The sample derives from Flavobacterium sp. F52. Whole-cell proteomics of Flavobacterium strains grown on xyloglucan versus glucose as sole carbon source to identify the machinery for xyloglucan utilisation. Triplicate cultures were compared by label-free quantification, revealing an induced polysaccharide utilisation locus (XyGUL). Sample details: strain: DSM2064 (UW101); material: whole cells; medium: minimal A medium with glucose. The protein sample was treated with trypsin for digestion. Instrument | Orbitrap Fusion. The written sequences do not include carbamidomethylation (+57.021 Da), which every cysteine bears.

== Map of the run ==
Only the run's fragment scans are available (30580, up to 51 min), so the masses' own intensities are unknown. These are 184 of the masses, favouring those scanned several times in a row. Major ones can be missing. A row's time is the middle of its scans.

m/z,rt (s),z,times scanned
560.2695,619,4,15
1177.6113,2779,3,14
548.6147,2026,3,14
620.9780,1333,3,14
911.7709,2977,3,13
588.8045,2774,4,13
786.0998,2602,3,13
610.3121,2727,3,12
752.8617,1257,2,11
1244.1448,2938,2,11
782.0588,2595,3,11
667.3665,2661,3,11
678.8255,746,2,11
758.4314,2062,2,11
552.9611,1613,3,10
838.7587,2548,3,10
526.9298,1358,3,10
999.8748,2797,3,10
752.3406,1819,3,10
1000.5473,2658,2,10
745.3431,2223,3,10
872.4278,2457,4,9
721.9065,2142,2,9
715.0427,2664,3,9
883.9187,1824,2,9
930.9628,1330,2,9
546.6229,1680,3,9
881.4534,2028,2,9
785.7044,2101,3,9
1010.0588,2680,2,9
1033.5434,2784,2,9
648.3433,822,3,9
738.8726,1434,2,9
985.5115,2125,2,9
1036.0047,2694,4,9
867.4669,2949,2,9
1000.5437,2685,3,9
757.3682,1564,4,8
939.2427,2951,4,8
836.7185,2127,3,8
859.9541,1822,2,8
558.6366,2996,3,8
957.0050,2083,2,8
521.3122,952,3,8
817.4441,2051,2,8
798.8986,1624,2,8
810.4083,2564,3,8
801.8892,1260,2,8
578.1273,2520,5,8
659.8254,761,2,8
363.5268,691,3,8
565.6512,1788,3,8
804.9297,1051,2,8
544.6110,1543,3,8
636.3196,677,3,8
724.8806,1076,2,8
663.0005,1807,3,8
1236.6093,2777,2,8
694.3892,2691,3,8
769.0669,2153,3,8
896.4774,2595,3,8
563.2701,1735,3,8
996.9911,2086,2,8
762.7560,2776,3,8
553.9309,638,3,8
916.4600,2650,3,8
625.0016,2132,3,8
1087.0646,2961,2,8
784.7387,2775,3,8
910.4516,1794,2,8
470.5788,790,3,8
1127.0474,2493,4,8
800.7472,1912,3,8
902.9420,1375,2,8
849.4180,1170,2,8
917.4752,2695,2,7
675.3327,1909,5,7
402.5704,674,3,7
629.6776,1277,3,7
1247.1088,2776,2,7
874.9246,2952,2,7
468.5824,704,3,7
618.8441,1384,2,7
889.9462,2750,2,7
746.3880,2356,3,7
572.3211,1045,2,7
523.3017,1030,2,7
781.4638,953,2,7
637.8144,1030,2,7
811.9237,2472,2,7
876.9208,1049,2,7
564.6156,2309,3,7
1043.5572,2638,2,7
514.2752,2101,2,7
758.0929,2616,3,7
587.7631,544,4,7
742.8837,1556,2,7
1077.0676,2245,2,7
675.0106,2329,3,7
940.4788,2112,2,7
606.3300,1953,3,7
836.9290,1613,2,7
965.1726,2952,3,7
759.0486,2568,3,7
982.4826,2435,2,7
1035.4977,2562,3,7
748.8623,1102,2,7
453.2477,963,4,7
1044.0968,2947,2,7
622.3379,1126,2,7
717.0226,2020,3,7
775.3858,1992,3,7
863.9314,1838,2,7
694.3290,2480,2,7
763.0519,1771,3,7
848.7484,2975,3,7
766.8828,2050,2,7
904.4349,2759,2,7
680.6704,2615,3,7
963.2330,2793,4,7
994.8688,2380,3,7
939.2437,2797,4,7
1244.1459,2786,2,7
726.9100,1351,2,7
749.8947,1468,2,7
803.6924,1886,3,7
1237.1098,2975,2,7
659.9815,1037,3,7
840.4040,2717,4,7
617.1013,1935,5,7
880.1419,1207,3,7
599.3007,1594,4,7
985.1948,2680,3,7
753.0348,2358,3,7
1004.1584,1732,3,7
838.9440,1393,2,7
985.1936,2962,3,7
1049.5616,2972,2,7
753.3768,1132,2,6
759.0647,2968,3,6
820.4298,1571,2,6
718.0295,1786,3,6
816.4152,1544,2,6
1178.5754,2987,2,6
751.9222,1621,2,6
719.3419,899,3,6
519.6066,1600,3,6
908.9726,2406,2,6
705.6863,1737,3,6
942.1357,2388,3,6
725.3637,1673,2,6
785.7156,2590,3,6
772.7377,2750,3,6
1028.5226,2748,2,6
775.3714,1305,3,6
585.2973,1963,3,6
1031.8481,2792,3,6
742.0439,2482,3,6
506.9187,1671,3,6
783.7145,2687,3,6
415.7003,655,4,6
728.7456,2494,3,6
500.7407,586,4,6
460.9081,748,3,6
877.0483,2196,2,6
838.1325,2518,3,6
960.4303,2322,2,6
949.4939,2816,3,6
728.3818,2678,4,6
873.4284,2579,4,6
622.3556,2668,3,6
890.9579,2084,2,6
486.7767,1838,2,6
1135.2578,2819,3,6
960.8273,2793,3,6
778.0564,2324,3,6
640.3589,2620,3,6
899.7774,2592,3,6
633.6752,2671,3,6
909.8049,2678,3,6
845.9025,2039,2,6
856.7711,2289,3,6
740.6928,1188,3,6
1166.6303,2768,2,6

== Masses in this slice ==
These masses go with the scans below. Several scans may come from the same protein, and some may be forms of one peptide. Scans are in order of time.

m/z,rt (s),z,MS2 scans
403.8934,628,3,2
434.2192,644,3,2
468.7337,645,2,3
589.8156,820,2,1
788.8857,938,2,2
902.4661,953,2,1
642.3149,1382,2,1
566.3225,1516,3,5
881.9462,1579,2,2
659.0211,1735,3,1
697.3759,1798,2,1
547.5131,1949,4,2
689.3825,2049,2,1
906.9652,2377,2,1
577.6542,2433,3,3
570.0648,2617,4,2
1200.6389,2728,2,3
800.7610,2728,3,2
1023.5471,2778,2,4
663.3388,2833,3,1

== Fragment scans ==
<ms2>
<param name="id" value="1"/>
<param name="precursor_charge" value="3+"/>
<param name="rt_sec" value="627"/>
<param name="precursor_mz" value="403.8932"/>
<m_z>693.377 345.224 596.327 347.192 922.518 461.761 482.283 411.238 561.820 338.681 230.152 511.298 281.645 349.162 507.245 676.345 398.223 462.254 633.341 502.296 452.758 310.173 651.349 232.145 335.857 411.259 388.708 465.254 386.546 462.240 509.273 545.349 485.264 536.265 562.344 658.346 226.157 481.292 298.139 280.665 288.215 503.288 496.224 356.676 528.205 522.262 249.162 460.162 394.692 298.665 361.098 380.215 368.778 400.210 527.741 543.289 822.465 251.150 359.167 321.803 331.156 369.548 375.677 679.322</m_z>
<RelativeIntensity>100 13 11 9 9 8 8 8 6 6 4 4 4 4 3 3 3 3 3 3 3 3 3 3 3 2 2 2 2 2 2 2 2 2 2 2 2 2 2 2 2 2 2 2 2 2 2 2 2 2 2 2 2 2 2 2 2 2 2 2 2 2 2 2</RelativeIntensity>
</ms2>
Matched peaks: 345.22 [y3]; 482.28 [y4]; 596.33 [y5]; 298.67 [y5(2+)]; 693.38 [y6]; 347.19 [y6(2+)]; 411.24 [y7(2+)]; 922.52 [y8]; 461.76 [y8(2+)]; 511.30 [y9(2+)]; 561.82 [y10(2+)]; 465.25 [y4-NH3]; 676.35 [y6-NH3]; 338.68 [y6-NH3(2+)]; 452.76 [y8-H2O(2+)]; 502.30 [y9-H2O(2+)]; 509.27 [b10-H2O(2+)]; 251.15 [int. HI]; 349.16 [int. PNH]
Leading candidate: STVTKPNHIGR
How sure: firm, 99%

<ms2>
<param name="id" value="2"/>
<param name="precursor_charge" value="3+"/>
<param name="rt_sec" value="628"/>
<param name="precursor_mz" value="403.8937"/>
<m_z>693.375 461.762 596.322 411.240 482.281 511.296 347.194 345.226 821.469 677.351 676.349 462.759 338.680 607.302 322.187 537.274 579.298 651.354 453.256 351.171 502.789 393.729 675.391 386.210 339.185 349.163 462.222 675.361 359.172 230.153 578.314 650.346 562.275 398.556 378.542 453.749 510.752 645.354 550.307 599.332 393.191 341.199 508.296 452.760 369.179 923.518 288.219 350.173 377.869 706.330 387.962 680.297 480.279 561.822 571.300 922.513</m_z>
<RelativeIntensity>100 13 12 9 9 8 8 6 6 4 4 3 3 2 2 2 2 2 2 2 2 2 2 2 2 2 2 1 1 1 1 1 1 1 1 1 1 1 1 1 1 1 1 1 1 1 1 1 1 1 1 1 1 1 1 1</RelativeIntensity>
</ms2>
The same precursor as scan 1 and at about the same time. Shared peaks include scan 1's y5, y6, y6(2+), y7(2+), y8, y8(2+), y9(2+) and y10(2+).
Matched peaks: 345.23 [y3]; 482.28 [y4]; 596.32 [y5]; 693.38 [y6]; 347.19 [y6(2+)]; 821.47 [y7]; 411.24 [y7(2+)]; 922.51 [y8]; 461.76 [y8(2+)]; 511.30 [y9(2+)]; 341.20 [y9(3+)]; 561.82 [y10(2+)]; 579.30 [y5-NH3]; 676.35 [y6-NH3]; 338.68 [y6-NH3(2+)]; 452.76 [y8-H2O(2+)]; 349.16 [int. PNH]; 923.52 [y8+i]
Leading candidate: STVTKPNHIGR
How sure: firm, 99%

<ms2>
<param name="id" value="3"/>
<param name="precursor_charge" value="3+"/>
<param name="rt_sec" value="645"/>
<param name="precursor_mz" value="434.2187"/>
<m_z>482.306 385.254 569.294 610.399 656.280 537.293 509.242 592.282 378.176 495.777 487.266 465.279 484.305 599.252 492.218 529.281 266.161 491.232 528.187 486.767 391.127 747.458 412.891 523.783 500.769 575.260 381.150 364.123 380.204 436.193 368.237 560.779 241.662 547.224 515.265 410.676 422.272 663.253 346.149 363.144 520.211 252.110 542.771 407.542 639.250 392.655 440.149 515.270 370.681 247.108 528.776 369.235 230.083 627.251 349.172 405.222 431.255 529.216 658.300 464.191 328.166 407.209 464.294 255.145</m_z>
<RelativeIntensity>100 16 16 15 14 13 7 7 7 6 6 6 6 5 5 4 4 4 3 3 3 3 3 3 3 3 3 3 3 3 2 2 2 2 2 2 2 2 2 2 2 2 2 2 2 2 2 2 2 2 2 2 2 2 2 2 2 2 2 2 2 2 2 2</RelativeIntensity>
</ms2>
Matched peaks: 385.25 [y3]; 482.31 [y4]; 610.40 [y5]; 747.46 [y6]; 431.26 [y7(2+)]; 495.78 [y8(2+)]; 569.29 [y9(2+)]; 440.15 [b3]; 464.29 [y4-H2O]; 465.28 [y4-NH3]; 486.77 [y8-H2O(2+)]; 487.27 [y8-NH3(2+)]; 537.29 [y9-CH4SO(2+)]; 560.78 [y9-NH3(2+)]; 247.11 [b2-CH4SO]; 627.25 [b5-CH4SO]; 252.11 [int. NH]; 266.16 [int. HK]; 380.20 [int. NHK]; 381.15 [int. ENH]; 391.13 [int. M[Oxidation]EN]; 509.24 [int. ENHK]; 528.19 [int. M[Oxidation]ENH]
Leading candidate: YM[Oxidation]ENHKPPIR
How sure: firm, 99%
Protein: Phenylalanine--tRNA ligase alpha subunit (pheS, A0A1G5CGS0, Flavobacterium anhuiense)

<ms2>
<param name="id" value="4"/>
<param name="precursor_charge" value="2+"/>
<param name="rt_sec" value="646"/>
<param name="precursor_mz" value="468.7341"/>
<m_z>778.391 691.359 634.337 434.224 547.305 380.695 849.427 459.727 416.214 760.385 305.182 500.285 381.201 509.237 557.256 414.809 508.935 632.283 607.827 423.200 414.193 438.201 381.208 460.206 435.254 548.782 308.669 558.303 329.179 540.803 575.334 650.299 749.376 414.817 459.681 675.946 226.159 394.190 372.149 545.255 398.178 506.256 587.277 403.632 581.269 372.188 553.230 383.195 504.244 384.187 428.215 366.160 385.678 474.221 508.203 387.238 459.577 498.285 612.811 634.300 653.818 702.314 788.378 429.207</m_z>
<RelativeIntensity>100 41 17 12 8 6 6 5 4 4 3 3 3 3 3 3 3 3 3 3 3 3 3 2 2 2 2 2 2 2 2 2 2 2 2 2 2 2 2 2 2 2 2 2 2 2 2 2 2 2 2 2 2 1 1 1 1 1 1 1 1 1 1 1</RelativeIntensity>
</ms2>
Matched peaks: 305.18 [y3]; 434.22 [y4]; 547.31 [y5]; 634.34 [y6]; 691.36 [y7]; 778.39 [y8]; 849.43 [y9]; 632.28 [b7]; 416.21 [y4-H2O]; 308.67 [y6-H2O(2+)]; 760.39 [y8-H2O]; 380.70 [y8-H2O(2+)]; 372.15 [b5-H2O]; 459.73 [parent-H2O(2+)]
Leading candidate: SASGSIESAK
How sure: firm, 99%

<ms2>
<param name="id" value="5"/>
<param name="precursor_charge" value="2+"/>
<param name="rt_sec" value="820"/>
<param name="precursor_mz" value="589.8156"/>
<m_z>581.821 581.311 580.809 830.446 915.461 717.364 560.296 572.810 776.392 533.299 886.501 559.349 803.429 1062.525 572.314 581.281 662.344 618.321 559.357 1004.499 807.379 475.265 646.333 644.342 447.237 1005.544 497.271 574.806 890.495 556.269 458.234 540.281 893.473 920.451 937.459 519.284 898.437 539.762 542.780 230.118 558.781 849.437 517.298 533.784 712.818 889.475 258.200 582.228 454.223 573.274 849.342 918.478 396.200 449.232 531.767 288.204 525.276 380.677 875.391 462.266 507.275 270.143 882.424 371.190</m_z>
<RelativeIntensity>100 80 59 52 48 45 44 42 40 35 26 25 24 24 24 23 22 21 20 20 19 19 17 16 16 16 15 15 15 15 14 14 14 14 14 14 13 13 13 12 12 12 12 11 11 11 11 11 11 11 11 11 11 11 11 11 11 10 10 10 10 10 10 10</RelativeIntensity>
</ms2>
Matched peaks: 462.27 [y4]; 533.30 [y5]; 662.34 [y6]; 776.39 [y7]; 540.28 [y9(2+)]; 517.30 [b4]; 646.33 [b5]; 717.36 [b6]; 830.45 [b7]; 1004.50 [b9]; 644.34 [y6-H2O]; 915.46 [y8-NH3]; 458.23 [y8-NH3(2+)]; 1062.53 [y9-NH3]; 531.77 [y9-NH3(2+)]; 580.81 [parent-H2O(2+)]; 581.31 [parent-NH3(2+)]
Leading candidate: VFRNEAISSR
How sure: firm, 99%
Protein: Phenylalanine--tRNA ligase alpha subunit (pheS, A0A1G5CGS0, Flavobacterium anhuiense)

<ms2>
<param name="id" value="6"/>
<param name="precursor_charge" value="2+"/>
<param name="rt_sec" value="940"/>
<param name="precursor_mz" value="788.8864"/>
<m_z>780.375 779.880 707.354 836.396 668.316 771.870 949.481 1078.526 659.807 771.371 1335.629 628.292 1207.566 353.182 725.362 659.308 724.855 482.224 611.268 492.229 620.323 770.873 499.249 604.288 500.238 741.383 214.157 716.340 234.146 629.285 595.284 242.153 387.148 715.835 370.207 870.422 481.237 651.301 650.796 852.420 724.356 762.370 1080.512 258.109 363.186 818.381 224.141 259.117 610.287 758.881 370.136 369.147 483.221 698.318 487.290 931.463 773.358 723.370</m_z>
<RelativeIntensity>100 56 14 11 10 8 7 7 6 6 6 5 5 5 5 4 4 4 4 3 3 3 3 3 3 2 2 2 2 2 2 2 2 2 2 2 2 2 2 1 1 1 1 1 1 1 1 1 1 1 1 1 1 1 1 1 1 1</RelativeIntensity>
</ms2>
Matched peaks: 234.15 [y2]; 363.19 [y3]; 492.23 [y4]; 620.32 [y5]; 707.35 [y6]; 836.40 [y7]; 949.48 [y8]; 1078.53 [y9]; 1207.57 [y10]; 604.29 [y10(2+)]; 1335.63 [y11]; 668.32 [y11(2+)]; 724.86 [y12(2+)]; 242.15 [b2]; 370.21 [b3]; 499.25 [b4]; 628.29 [b5]; 741.38 [b6]; 870.42 [b7]; 715.84 [b12(2+)]; 818.38 [y7-H2O]; 931.46 [y8-H2O]; 595.28 [y10-H2O(2+)]; 659.31 [y11-H2O(2+)]; 659.81 [y11-NH3(2+)]; 716.34 [y12-NH3(2+)]; 224.14 [b2-H2O]; 353.18 [b3-NH3]; 481.24 [b4-H2O]; 482.22 [b4-NH3]; 610.29 [b5-H2O]; 611.27 [b5-NH3]; 723.37 [b6-H2O]; 724.36 [b6-NH3]; 852.42 [b7-H2O]; 214.16 [a2]; 779.88 [parent-H2O(2+)]; 780.38 [parent-NH3(2+)]; 258.11 [int. QE]; 387.15 [int. QEE]; 500.24 [int. IQEE]; 725.36 [y12(2+)+i]
Leading candidate: QIQEELESKEESK
How sure: firm, 99%
Protein: Phenylalanine--tRNA ligase alpha subunit (pheS, A0A1G5CGS0, Flavobacterium anhuiense)

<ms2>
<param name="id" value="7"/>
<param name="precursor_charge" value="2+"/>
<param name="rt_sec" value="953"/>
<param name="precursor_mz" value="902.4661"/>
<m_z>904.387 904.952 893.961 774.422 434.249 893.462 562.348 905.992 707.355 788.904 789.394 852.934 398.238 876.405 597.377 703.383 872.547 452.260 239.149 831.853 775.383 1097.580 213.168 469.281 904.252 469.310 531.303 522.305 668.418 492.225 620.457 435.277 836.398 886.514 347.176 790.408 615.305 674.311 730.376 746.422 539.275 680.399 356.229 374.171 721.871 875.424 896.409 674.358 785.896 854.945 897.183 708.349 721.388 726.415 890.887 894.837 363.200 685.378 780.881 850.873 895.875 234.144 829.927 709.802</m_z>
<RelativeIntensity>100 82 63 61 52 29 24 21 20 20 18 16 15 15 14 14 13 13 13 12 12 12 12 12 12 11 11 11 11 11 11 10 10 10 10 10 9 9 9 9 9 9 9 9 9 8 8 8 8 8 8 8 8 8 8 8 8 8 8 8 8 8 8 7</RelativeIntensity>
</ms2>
Relative to scan 6, the neutral mass is about 227.16 Da heavier. Shared peaks include scan 6's y2, y4, y6 and y7. Shifted by that mass: that scan's b2 to 469.31 (b4 here), b3 to 597.38 (b5 here), b4 to 726.42 (b6 here), b7 to 1097.58 (b9 here).
Matched peaks: 234.14 [y2]; 492.23 [y4]; 707.36 [y6]; 836.40 [y7]; 788.90 [y13(2+)]; 852.93 [y14(2+)]; 356.23 [b3]; 469.31 [b4]; 597.38 [b5]; 726.42 [b6]; 1097.58 [b9]; 721.39 [b12(2+)]; 785.90 [b13(2+)]; 893.46 [parent-H2O(2+)]; 893.96 [parent-NH3(2+)]
Leading candidate: VKQIQEELESKEESK
How sure: firm, 99%
Protein: Phenylalanine--tRNA ligase alpha subunit (pheS, A0A1G5CGS0, Flavobacterium anhuiense)

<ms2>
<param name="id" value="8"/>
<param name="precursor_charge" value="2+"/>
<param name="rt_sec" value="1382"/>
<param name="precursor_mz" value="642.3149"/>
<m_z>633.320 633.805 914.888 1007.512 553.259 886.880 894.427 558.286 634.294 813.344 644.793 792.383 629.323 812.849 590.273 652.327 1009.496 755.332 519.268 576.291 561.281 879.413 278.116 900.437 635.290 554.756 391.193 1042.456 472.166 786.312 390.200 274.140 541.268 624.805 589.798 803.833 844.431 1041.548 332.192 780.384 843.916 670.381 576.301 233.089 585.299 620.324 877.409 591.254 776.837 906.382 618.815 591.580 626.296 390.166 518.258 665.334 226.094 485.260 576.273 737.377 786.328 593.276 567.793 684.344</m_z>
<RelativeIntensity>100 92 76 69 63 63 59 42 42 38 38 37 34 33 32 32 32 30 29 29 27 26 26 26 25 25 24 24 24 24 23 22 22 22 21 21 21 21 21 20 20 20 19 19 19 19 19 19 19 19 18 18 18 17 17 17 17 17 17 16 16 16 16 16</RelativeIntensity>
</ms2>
Matched peaks: 390.20 [b3]; 553.26 [b4]; 894.43 [b8]; 585.30 [y5-H2O]; 877.41 [b8-NH3]; 633.32 [parent-H2O(2+)]; 633.81 [parent-NH3(2+)]
Leading candidate: FIEYGANVNEK
How sure: good, 90%

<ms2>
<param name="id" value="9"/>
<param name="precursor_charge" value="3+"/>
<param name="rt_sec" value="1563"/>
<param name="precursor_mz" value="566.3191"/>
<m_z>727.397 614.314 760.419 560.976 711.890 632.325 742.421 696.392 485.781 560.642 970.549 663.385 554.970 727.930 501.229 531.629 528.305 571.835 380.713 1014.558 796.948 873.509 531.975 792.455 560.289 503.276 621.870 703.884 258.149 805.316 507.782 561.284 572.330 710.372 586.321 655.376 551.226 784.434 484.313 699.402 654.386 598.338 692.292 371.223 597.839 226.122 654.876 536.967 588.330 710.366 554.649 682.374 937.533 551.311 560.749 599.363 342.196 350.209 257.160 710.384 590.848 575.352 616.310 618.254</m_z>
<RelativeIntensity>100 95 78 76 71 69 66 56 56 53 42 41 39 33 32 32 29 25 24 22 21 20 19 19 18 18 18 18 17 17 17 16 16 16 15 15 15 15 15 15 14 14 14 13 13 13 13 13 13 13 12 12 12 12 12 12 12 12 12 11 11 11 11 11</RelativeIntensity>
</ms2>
Matched peaks: 503.28 [y4]; 632.33 [y5]; 760.42 [y6]; 380.71 [y6(2+)]; 873.51 [y7]; 970.55 [y8]; 485.78 [y8(2+)]; 663.39 [y11(2+)]; 528.31 [y13(3+)]; 501.23 [b4]; 614.31 [b5]; 727.40 [b6]; 937.53 [b8]; 597.84 [b10(2+)]; 654.39 [b11(2+)]; 711.89 [b12(2+)]; 257.16 [y2-H2O]; 654.88 [y11-NH3(2+)]; 710.37 [b6-NH3]; 586.32 [a5]; 699.40 [a6]; 560.64 [parent-NH3(3+)]; 484.31 [int. KEIL]; 696.39 [int. PIKELD]; 560.98 [parent-NH3(3+)+i]; 598.34 [b10(2+)+i]; 655.38 [y11-NH3(2+)+i]
Leading candidate: NEKEILPIKELDQK
How sure: firm, 99%

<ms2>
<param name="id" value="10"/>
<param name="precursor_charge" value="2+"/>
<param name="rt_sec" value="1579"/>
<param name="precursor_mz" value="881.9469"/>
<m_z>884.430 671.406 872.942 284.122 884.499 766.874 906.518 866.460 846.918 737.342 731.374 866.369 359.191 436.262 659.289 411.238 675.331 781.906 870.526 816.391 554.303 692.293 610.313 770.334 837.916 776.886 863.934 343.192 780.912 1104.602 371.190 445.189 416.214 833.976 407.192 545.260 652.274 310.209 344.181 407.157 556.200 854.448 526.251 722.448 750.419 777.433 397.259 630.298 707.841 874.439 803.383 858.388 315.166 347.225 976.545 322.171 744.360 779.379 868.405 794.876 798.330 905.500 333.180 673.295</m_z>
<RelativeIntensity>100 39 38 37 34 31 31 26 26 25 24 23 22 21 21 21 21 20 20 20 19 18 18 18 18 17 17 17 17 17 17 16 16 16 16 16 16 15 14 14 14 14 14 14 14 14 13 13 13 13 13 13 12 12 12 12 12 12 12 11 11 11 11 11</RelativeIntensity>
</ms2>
Matched peaks: 333.18 [y3]; 671.41 [y6]; 905.50 [y8]; 976.55 [y9]; 1104.60 [y10]; 610.31 [y11(2+)]; 731.37 [y13(2+)]; 781.91 [y14(2+)]; 659.29 [b6]; 858.39 [b8]; 315.17 [y3-H2O]; 837.92 [y15-NH3(2+)]; 284.12 [b3-H2O]; 526.25 [b5-H2O]; 770.33 [b7-NH3]; 872.94 [parent-H2O(2+)]; 344.18 [int. ETL]
Leading candidate: AETLEDQASFPIKDAK
How sure: firm, 99%

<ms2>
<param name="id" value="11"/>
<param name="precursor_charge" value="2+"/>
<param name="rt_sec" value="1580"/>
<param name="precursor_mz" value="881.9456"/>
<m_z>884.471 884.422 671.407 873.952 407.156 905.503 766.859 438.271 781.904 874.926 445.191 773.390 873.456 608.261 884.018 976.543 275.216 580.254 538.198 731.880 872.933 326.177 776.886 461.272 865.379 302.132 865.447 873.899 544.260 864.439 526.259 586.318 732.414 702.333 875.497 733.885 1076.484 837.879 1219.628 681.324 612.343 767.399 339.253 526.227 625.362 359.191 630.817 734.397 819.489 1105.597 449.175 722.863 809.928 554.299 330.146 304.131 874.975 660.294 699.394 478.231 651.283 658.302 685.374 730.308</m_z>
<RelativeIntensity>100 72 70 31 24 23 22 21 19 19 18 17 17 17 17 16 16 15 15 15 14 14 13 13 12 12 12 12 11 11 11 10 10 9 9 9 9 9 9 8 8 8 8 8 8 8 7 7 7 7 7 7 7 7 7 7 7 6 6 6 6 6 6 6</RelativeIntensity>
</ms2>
Same precursor as scan 10 and at about the same time. Recurring here: scan 10's y6, y8, y9 and y14(2+).
Matched peaks: 461.27 [y4]; 671.41 [y6]; 905.50 [y8]; 976.54 [y9]; 1219.63 [y11]; 781.90 [y14(2+)]; 302.13 [b3]; 544.26 [b5]; 722.86 [y13-NH3(2+)]; 872.93 [parent-H2O(2+)]
Leading candidate: AETLEDQASFPIKDAK
How sure: firm, 99%

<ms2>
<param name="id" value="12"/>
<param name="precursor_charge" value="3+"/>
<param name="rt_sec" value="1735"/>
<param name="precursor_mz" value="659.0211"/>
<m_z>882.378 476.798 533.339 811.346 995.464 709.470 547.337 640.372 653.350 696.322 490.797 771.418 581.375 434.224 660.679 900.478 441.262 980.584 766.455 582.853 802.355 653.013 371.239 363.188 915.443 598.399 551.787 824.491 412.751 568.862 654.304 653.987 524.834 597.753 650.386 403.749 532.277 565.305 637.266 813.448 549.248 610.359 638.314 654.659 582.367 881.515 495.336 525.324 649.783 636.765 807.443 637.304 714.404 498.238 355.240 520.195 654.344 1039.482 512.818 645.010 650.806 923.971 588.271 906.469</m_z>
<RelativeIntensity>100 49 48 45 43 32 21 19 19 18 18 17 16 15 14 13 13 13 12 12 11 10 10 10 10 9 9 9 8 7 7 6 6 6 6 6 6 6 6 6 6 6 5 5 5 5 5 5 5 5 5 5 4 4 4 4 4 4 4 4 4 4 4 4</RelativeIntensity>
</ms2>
Matched peaks: 363.19 [y3]; 434.22 [y4]; 549.25 [y5]; 696.32 [y6]; 811.35 [y7]; 882.38 [y8]; 995.46 [y9]; 498.24 [y9(2+)]; 371.24 [b3]; 581.38 [b5]; 709.47 [b6]; 355.24 [b6(2+)]; 824.49 [b7]; 412.75 [b7(2+)]; 881.52 [b8]; 441.26 [b8(2+)]; 980.58 [b9]; 490.80 [b9(2+)]; 547.34 [b10(2+)]; 582.85 [b11(2+)]; 640.37 [b12(2+)]; 771.42 [b14(2+)]; 403.75 [b7-H2O(2+)]; 906.47 [b17-NH3(2+)]; 653.01 [parent-H2O(3+)]; 653.35 [parent-NH3(3+)]; 495.34 [int. RPLK]; 610.36 [int. PLKDGV]
Leading candidate: TIRPLKDGVIADFDASEK
How sure: firm, 99%
Protein: Cell shape-determining protein MreB (mreB, A0A1G5AZ94, Flavobacterium anhuiense)

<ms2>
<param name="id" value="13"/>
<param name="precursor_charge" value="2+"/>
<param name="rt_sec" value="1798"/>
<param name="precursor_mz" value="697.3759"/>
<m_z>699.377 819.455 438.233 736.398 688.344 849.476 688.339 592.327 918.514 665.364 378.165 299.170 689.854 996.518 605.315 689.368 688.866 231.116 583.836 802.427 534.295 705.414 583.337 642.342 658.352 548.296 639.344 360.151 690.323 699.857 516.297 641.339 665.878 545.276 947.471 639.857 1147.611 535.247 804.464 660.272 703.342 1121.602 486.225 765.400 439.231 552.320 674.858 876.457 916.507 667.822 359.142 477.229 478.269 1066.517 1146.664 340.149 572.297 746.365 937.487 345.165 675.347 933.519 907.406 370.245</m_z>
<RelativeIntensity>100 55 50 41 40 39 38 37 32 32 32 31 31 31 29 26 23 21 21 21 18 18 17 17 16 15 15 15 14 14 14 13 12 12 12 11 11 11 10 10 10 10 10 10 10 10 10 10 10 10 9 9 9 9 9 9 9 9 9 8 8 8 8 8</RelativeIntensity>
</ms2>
Matched peaks: 438.23 [y3]; 665.36 [y5]; 736.40 [y6]; 849.48 [y7]; 996.52 [y8]; 548.30 [y9(2+)]; 605.32 [y10(2+)]; 299.17 [b3]; 545.28 [b5]; 658.35 [b6]; 534.30 [y4-NH3]; 516.30 [y9-CH4SO(2+)]; 641.34 [b6-NH3]; 688.87 [parent-NH3(2+)]; 689.37 [parent-NH3(2+)+i]
Leading candidate: LANVM[Oxidation]IANIYQK
How sure: firm, 99%
Another precursor seems to contribute: FTEVVNLGTTSVK [z=2] - 378.17 [b3]; 477.23 [b4]; 592.33 [y6]; 705.41 [y7]; 819.46 [y8]

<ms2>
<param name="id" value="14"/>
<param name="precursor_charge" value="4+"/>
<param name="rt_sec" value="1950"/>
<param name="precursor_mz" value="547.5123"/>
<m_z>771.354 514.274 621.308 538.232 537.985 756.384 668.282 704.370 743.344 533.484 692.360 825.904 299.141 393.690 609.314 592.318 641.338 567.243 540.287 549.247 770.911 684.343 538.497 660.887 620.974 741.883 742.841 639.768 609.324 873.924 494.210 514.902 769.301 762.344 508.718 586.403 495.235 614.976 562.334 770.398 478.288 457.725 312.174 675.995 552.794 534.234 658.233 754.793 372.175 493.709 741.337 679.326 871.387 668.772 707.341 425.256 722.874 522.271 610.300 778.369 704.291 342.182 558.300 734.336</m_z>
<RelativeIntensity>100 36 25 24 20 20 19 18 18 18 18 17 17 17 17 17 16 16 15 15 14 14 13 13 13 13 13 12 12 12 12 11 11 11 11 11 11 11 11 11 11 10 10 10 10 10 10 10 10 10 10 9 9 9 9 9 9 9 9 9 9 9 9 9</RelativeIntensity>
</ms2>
Matched peaks: 592.32 [y10(2+)]; 620.97 [y16(3+)]; 538.23 [b4]; 778.37 [y7-NH3]; 641.34 [y11-NH3(2+)]; 873.92 [y15-NH3(2+)]; 299.14 [a2]; 621.31 [y16(3+)+i]
Leading candidate: YYPNTSYDKFINSFDGKK
How sure: tentative, 60%

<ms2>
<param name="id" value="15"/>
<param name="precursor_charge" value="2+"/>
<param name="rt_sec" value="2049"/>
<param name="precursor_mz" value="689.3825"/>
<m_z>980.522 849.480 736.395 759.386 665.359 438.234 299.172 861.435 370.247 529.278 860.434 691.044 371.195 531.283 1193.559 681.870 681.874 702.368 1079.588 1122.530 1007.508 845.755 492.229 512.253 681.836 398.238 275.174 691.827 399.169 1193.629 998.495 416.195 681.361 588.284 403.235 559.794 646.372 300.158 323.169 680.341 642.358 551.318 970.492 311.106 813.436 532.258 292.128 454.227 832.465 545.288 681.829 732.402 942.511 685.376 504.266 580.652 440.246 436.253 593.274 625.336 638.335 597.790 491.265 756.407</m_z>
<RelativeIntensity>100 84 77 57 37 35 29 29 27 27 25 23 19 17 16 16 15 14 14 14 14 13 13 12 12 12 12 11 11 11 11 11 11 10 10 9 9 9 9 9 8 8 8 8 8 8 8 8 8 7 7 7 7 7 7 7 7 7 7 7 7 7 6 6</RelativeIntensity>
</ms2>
Compared with scan 13, this peptide measures about 15.99 Da lighter. The peaks in common include that scan's b3, y3, y5, y6 and y7. Shifted by that mass: that scan's b5 to 529.28, b6 to 642.36, y8 to 980.52.
Matched peaks: 438.23 [y3]; 551.32 [y4]; 665.36 [y5]; 736.40 [y6]; 849.48 [y7]; 980.52 [y8]; 1079.59 [y9]; 1193.63 [y10]; 299.17 [b3]; 398.24 [b4]; 529.28 [b5]; 642.36 [b6]; 512.25 [b5-NH3]; 625.34 [b6-NH3]; 292.13 [int. YQ]; 416.20 [int. ANVM]
Leading candidate: LANVMIANIYQK
How sure: firm, 99%

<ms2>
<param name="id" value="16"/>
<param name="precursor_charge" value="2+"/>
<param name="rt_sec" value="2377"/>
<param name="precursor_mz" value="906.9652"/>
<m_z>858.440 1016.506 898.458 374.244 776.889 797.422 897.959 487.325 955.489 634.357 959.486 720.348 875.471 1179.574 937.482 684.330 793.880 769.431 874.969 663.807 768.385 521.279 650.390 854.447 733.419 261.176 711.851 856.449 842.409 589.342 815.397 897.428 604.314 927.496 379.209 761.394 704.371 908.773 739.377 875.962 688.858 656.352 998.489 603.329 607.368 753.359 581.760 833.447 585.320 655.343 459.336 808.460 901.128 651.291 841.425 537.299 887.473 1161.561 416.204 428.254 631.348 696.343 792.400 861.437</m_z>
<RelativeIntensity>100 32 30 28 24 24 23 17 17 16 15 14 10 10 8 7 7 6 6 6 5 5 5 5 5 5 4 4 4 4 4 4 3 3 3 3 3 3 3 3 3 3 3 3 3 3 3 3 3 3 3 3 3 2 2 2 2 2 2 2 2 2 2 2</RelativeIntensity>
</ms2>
Matched peaks: 603.33 [y6]; 704.37 [y7]; 761.39 [y8]; 858.44 [y9]; 959.49 [y10]; 1016.51 [y11]; 1179.57 [y12]; 663.81 [y13(2+)]; 720.35 [y14(2+)]; 776.89 [y15(2+)]; 374.24 [b3]; 487.33 [b4]; 634.36 [b5]; 797.42 [b6]; 854.45 [b7]; 955.49 [b8]; 841.43 [y9-NH3]; 998.49 [y11-H2O]; 1161.56 [y12-H2O]; 768.39 [y15-NH3(2+)]; 937.48 [b8-H2O]; 769.43 [a6]; 927.50 [a8]; 874.97 [parent-CH4SO(2+)]; 897.96 [parent-H2O(2+)]; 898.46 [parent-NH3(2+)]; 875.47 [parent-CH4SO(2+)+i]
Leading candidate: FLLLM[Oxidation]YGTPGTNSGAVR
How sure: firm, 99%

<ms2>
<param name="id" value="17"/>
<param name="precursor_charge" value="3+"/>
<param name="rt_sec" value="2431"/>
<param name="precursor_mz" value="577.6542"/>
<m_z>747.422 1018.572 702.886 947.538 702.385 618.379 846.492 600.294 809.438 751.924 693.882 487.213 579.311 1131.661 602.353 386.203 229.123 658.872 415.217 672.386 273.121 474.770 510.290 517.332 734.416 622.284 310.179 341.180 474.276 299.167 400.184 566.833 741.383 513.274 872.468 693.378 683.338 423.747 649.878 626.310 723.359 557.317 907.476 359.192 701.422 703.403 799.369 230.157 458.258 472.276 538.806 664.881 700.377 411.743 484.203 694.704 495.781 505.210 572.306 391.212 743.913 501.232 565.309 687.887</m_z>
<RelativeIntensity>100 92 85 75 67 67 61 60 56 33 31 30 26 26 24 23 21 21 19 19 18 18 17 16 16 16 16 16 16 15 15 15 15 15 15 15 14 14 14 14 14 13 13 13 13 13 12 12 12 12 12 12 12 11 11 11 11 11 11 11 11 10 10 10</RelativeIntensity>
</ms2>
Matched peaks: 517.33 [y4]; 618.38 [y5]; 747.42 [y6]; 846.49 [y7]; 423.75 [y7(2+)]; 947.54 [y8]; 474.28 [y8(2+)]; 1018.57 [y9]; 1131.66 [y10]; 658.87 [y12(2+)]; 702.39 [y13(2+)]; 751.92 [y14(2+)]; 809.44 [y15(2+)]; 415.22 [b4]; 600.29 [b6]; 693.38 [y13-H2O(2+)]; 693.88 [y13-NH3(2+)]; 310.18 [b3-H2O]; 572.31 [a6]; 273.12 [int. SNA]; 341.18 [int. ETK-H2O]; 359.19 [int. ETK]; 386.20 [int. SNAL]; 458.26 [int. VETK]; 472.28 [int. ETKL]; 702.89 [y13(2+)+i]
Leading candidate: IDVSNALATVETKLEK
How sure: firm, 99%

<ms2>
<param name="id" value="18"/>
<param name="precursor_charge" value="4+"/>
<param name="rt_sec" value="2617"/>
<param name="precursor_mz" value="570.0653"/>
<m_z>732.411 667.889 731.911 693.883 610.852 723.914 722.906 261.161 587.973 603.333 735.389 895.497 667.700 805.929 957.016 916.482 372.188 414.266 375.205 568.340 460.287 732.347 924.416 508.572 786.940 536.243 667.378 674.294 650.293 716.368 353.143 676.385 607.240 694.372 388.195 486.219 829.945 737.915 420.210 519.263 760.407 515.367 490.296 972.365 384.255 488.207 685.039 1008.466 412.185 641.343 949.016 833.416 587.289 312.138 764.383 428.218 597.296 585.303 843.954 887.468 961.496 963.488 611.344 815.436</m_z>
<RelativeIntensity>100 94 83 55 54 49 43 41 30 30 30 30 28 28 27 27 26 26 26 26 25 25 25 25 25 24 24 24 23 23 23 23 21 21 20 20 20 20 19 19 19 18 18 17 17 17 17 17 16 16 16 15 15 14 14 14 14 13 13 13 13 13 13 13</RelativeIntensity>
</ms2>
Matched peaks: 610.85 [y10(2+)]; 667.38 [y11(2+)]; 731.91 [y12(2+)]; 895.50 [y15(2+)]; 261.16 [b2]; 375.21 [b3]; 716.37 [b6]; 815.44 [b7]; 722.91 [y12-H2O(2+)]; 829.95 [y14-NH3(2+)]; 585.30 [b5-NH3]; 843.95 [b14-NH3(2+)]; 732.41 [y12(2+)+i]
Leading candidate: FININNVELFIEKEADKIK
How sure: good, 90%

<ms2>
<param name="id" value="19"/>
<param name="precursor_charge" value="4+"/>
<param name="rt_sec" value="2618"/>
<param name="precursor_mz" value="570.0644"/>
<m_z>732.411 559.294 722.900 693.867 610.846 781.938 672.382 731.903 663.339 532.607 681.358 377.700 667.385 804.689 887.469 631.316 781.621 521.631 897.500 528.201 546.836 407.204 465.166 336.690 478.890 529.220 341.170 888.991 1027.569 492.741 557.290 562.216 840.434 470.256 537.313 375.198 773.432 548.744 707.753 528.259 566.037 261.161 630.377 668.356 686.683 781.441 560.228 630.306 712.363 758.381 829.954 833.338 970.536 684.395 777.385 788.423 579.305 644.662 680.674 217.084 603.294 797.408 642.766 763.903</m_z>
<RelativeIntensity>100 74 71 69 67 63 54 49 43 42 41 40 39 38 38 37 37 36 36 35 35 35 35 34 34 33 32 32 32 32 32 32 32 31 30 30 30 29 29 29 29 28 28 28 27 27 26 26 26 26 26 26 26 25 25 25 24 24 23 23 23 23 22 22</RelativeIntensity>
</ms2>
Same precursor as scan 18 and at about the same time. The peaks in common include scan 18's b2, b3, y10(2+), y11(2+) and y12(2+).
Matched peaks: 537.31 [y9(2+)]; 610.85 [y10(2+)]; 667.39 [y11(2+)]; 731.90 [y12(2+)]; 781.44 [y13(2+)]; 261.16 [b2]; 375.20 [b3]; 722.90 [y12-H2O(2+)]; 829.95 [y14-NH3(2+)]
Leading candidate: FININNVELFIEKEADKIK
How sure: good, 90%

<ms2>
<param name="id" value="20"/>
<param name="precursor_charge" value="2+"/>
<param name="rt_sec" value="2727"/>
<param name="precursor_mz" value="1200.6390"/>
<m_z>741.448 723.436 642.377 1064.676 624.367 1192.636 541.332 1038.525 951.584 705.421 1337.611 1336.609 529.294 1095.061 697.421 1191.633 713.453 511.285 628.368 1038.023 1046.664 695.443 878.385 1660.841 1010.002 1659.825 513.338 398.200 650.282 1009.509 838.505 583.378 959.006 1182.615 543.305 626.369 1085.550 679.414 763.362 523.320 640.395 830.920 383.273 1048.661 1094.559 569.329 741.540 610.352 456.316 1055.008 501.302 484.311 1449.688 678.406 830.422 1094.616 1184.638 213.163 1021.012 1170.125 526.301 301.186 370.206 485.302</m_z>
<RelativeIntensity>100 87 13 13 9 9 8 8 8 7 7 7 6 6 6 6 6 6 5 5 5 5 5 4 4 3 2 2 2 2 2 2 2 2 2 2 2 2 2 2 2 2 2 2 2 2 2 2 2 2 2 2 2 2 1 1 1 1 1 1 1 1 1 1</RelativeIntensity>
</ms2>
Matched peaks: 650.28 [y5]; 763.36 [y6]; 878.39 [y7]; 1336.61 [y11]; 1449.69 [y12]; 1659.83 [y14]; 830.42 [y14(2+)]; 1009.51 [y18(2+)]; 1038.02 [y19(2+)]; 1094.56 [y20(2+)]; 213.16 [b2]; 484.31 [b5]; 541.33 [b6]; 642.38 [b7]; 741.45 [b8]; 838.51 [b9]; 951.58 [b10]; 1064.68 [b11]; 1085.55 [y20-H2O(2+)]; 523.32 [b6-H2O]; 624.37 [b7-H2O]; 723.44 [b8-H2O]; 1046.66 [b11-H2O]; 456.32 [a5]; 513.34 [a6]; 713.45 [a8]; 1191.63 [parent-H2O(2+)]; 830.92 [y14(2+)+i]; 1010.00 [y18(2+)+i]; 1038.53 [y19(2+)+i]; 1337.61 [y11+i]; 1660.84 [y14+i]
Leading candidate: LVLGTGTVPILPDFVDLNEMEK
How sure: firm, 99%

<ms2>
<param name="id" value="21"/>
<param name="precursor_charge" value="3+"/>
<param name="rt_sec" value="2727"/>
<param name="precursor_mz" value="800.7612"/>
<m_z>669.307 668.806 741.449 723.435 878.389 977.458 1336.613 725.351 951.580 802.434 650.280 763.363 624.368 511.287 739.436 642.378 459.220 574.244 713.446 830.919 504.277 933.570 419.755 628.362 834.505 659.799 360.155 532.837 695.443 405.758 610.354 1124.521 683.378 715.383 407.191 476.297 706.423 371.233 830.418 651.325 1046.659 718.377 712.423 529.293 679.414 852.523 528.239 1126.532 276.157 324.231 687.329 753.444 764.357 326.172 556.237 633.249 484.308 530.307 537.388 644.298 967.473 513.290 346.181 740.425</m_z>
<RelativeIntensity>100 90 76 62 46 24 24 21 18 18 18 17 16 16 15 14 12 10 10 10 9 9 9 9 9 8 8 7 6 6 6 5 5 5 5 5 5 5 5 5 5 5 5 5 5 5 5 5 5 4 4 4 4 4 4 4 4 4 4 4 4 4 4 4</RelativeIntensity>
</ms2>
Same neutral mass as scan 20, in a different charge state and at about the same time. Shared peaks include scan 20's b7, b8, b10, y5, y6, y7, y11 and y14(2+).
Matched peaks: 276.16 [y2]; 407.19 [y3]; 650.28 [y5]; 763.36 [y6]; 878.39 [y7]; 977.46 [y8]; 1124.52 [y9]; 1336.61 [y11]; 668.81 [y11(2+)]; 725.35 [y12(2+)]; 830.42 [y14(2+)]; 484.31 [b5]; 642.38 [b7]; 741.45 [b8]; 951.58 [b10]; 633.25 [y5-NH3]; 659.80 [y11-H2O(2+)]; 624.37 [b7-H2O]; 723.44 [b8-H2O]; 933.57 [b10-H2O]; 1046.66 [b11-H2O]; 326.17 [int. LPD]; 360.16 [int. PDF]; 459.22 [int. PDFV]; 683.38 [int. PILPDF]; 687.33 [int. PDFVDL]; 669.31 [y11(2+)+i]; 830.92 [y14(2+)+i]
Leading candidate: LVLGTGTVPILPDFVDLNEMEK
How sure: firm, 99%

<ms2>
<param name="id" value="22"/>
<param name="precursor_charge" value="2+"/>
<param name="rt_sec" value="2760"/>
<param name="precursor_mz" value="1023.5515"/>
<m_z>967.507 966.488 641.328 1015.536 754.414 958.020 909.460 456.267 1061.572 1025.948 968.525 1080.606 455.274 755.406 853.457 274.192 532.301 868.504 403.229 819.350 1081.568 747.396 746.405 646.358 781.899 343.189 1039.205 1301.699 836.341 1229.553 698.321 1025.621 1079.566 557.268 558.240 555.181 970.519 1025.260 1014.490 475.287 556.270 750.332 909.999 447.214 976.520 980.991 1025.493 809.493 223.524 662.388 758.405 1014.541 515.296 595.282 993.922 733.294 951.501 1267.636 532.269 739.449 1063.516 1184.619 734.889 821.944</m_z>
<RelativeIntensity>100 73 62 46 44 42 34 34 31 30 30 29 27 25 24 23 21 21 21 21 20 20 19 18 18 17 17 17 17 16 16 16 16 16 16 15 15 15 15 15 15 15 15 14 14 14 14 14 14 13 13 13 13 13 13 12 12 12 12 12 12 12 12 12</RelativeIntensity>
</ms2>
Matched peaks: 274.19 [y2]; 403.23 [y3]; 532.27 [y4]; 746.41 [y6]; 909.46 [y7]; 966.49 [y8]; 1079.57 [y9]; 958.02 [y17(2+)]; 455.27 [b4]; 641.33 [b6]; 754.41 [b7]; 1080.61 [b10]; 1061.57 [y9-H2O]; 1014.54 [parent-H2O(2+)]
Leading candidate: MPILGEINVIGYTLEEVR
How sure: firm, 99%
Protein: Polysaccharide export protein (NU08_3084, A0A444VWC6, Flavobacterium anhuiense)

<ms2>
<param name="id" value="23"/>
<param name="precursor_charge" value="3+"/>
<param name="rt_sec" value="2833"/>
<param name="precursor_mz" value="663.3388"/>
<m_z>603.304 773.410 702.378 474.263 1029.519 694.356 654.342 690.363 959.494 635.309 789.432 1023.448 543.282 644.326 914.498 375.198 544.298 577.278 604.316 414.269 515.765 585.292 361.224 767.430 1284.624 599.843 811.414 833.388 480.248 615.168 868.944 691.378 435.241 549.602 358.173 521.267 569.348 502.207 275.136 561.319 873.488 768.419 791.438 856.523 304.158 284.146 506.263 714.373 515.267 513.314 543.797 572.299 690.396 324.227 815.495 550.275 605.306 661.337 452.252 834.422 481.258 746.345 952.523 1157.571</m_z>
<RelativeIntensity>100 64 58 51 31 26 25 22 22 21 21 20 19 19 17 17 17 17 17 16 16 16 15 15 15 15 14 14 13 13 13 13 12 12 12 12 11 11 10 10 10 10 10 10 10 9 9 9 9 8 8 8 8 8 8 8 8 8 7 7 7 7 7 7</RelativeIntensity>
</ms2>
Matched peaks: 304.16 [y2]; 375.20 [y3]; 474.26 [y4]; 603.30 [y5]; 702.38 [y6]; 773.41 [y7]; 959.49 [y8]; 480.25 [y8(2+)]; 654.34 [b6]; 767.43 [b7]; 914.50 [b8]; 1029.52 [b9]; 358.17 [y3-NH3]; 585.29 [y5-H2O]
Leading candidate: VPTELNLFDWAVEVAER
How sure: firm, 99%
Protein: Imidazole glycerol phosphate synthase subunit HisF (hisF, A0ABY0LNI6, Flavobacterium anhuiense)

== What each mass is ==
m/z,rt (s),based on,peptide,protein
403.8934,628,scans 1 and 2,STVTKPNHIGR,-
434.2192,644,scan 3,YM[Oxidation]ENHKPPIR,pheS
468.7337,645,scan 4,SASGSIESAK,-
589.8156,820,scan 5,VFRNEAISSR,pheS
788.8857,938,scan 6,QIQEELESKEESK,pheS
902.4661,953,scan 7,VKQIQEELESKEESK,pheS
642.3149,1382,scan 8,FIEYGANVNEK,-
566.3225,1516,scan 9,NEKEILPIKELDQK,-
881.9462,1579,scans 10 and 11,AETLEDQASFPIKDAK,-
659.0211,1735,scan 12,TIRPLKDGVIADFDASEK,mreB
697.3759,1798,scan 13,LANVM[Oxidation]IANIYQK,-
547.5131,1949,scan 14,YYPNTSYDKFINSFDGKK (uncertain),-
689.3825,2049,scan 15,LANVMIANIYQK,-
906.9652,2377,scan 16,FLLLM[Oxidation]YGTPGTNSGAVR,-
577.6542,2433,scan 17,IDVSNALATVETKLEK,-
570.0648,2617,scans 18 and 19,FININNVELFIEKEADKIK,-
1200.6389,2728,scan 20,LVLGTGTVPILPDFVDLNEMEK,-
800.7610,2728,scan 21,LVLGTGTVPILPDFVDLNEMEK,-
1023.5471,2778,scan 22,MPILGEINVIGYTLEEVR,Polysaccharide export protein (A0A444VWC6)
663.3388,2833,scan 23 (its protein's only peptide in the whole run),VPTELNLFDWAVEVAER,hisF (rests on one peptide)

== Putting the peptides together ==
- Scans 3, 5, 6 and 7: 4 peptides of Phenylalanine--tRNA ligase alpha subunit (pheS, A0A1G5CGS0, Flavobacterium anhuiense). These scans cover residues 70-84, 175-184 and 191-200 of its 339 residues.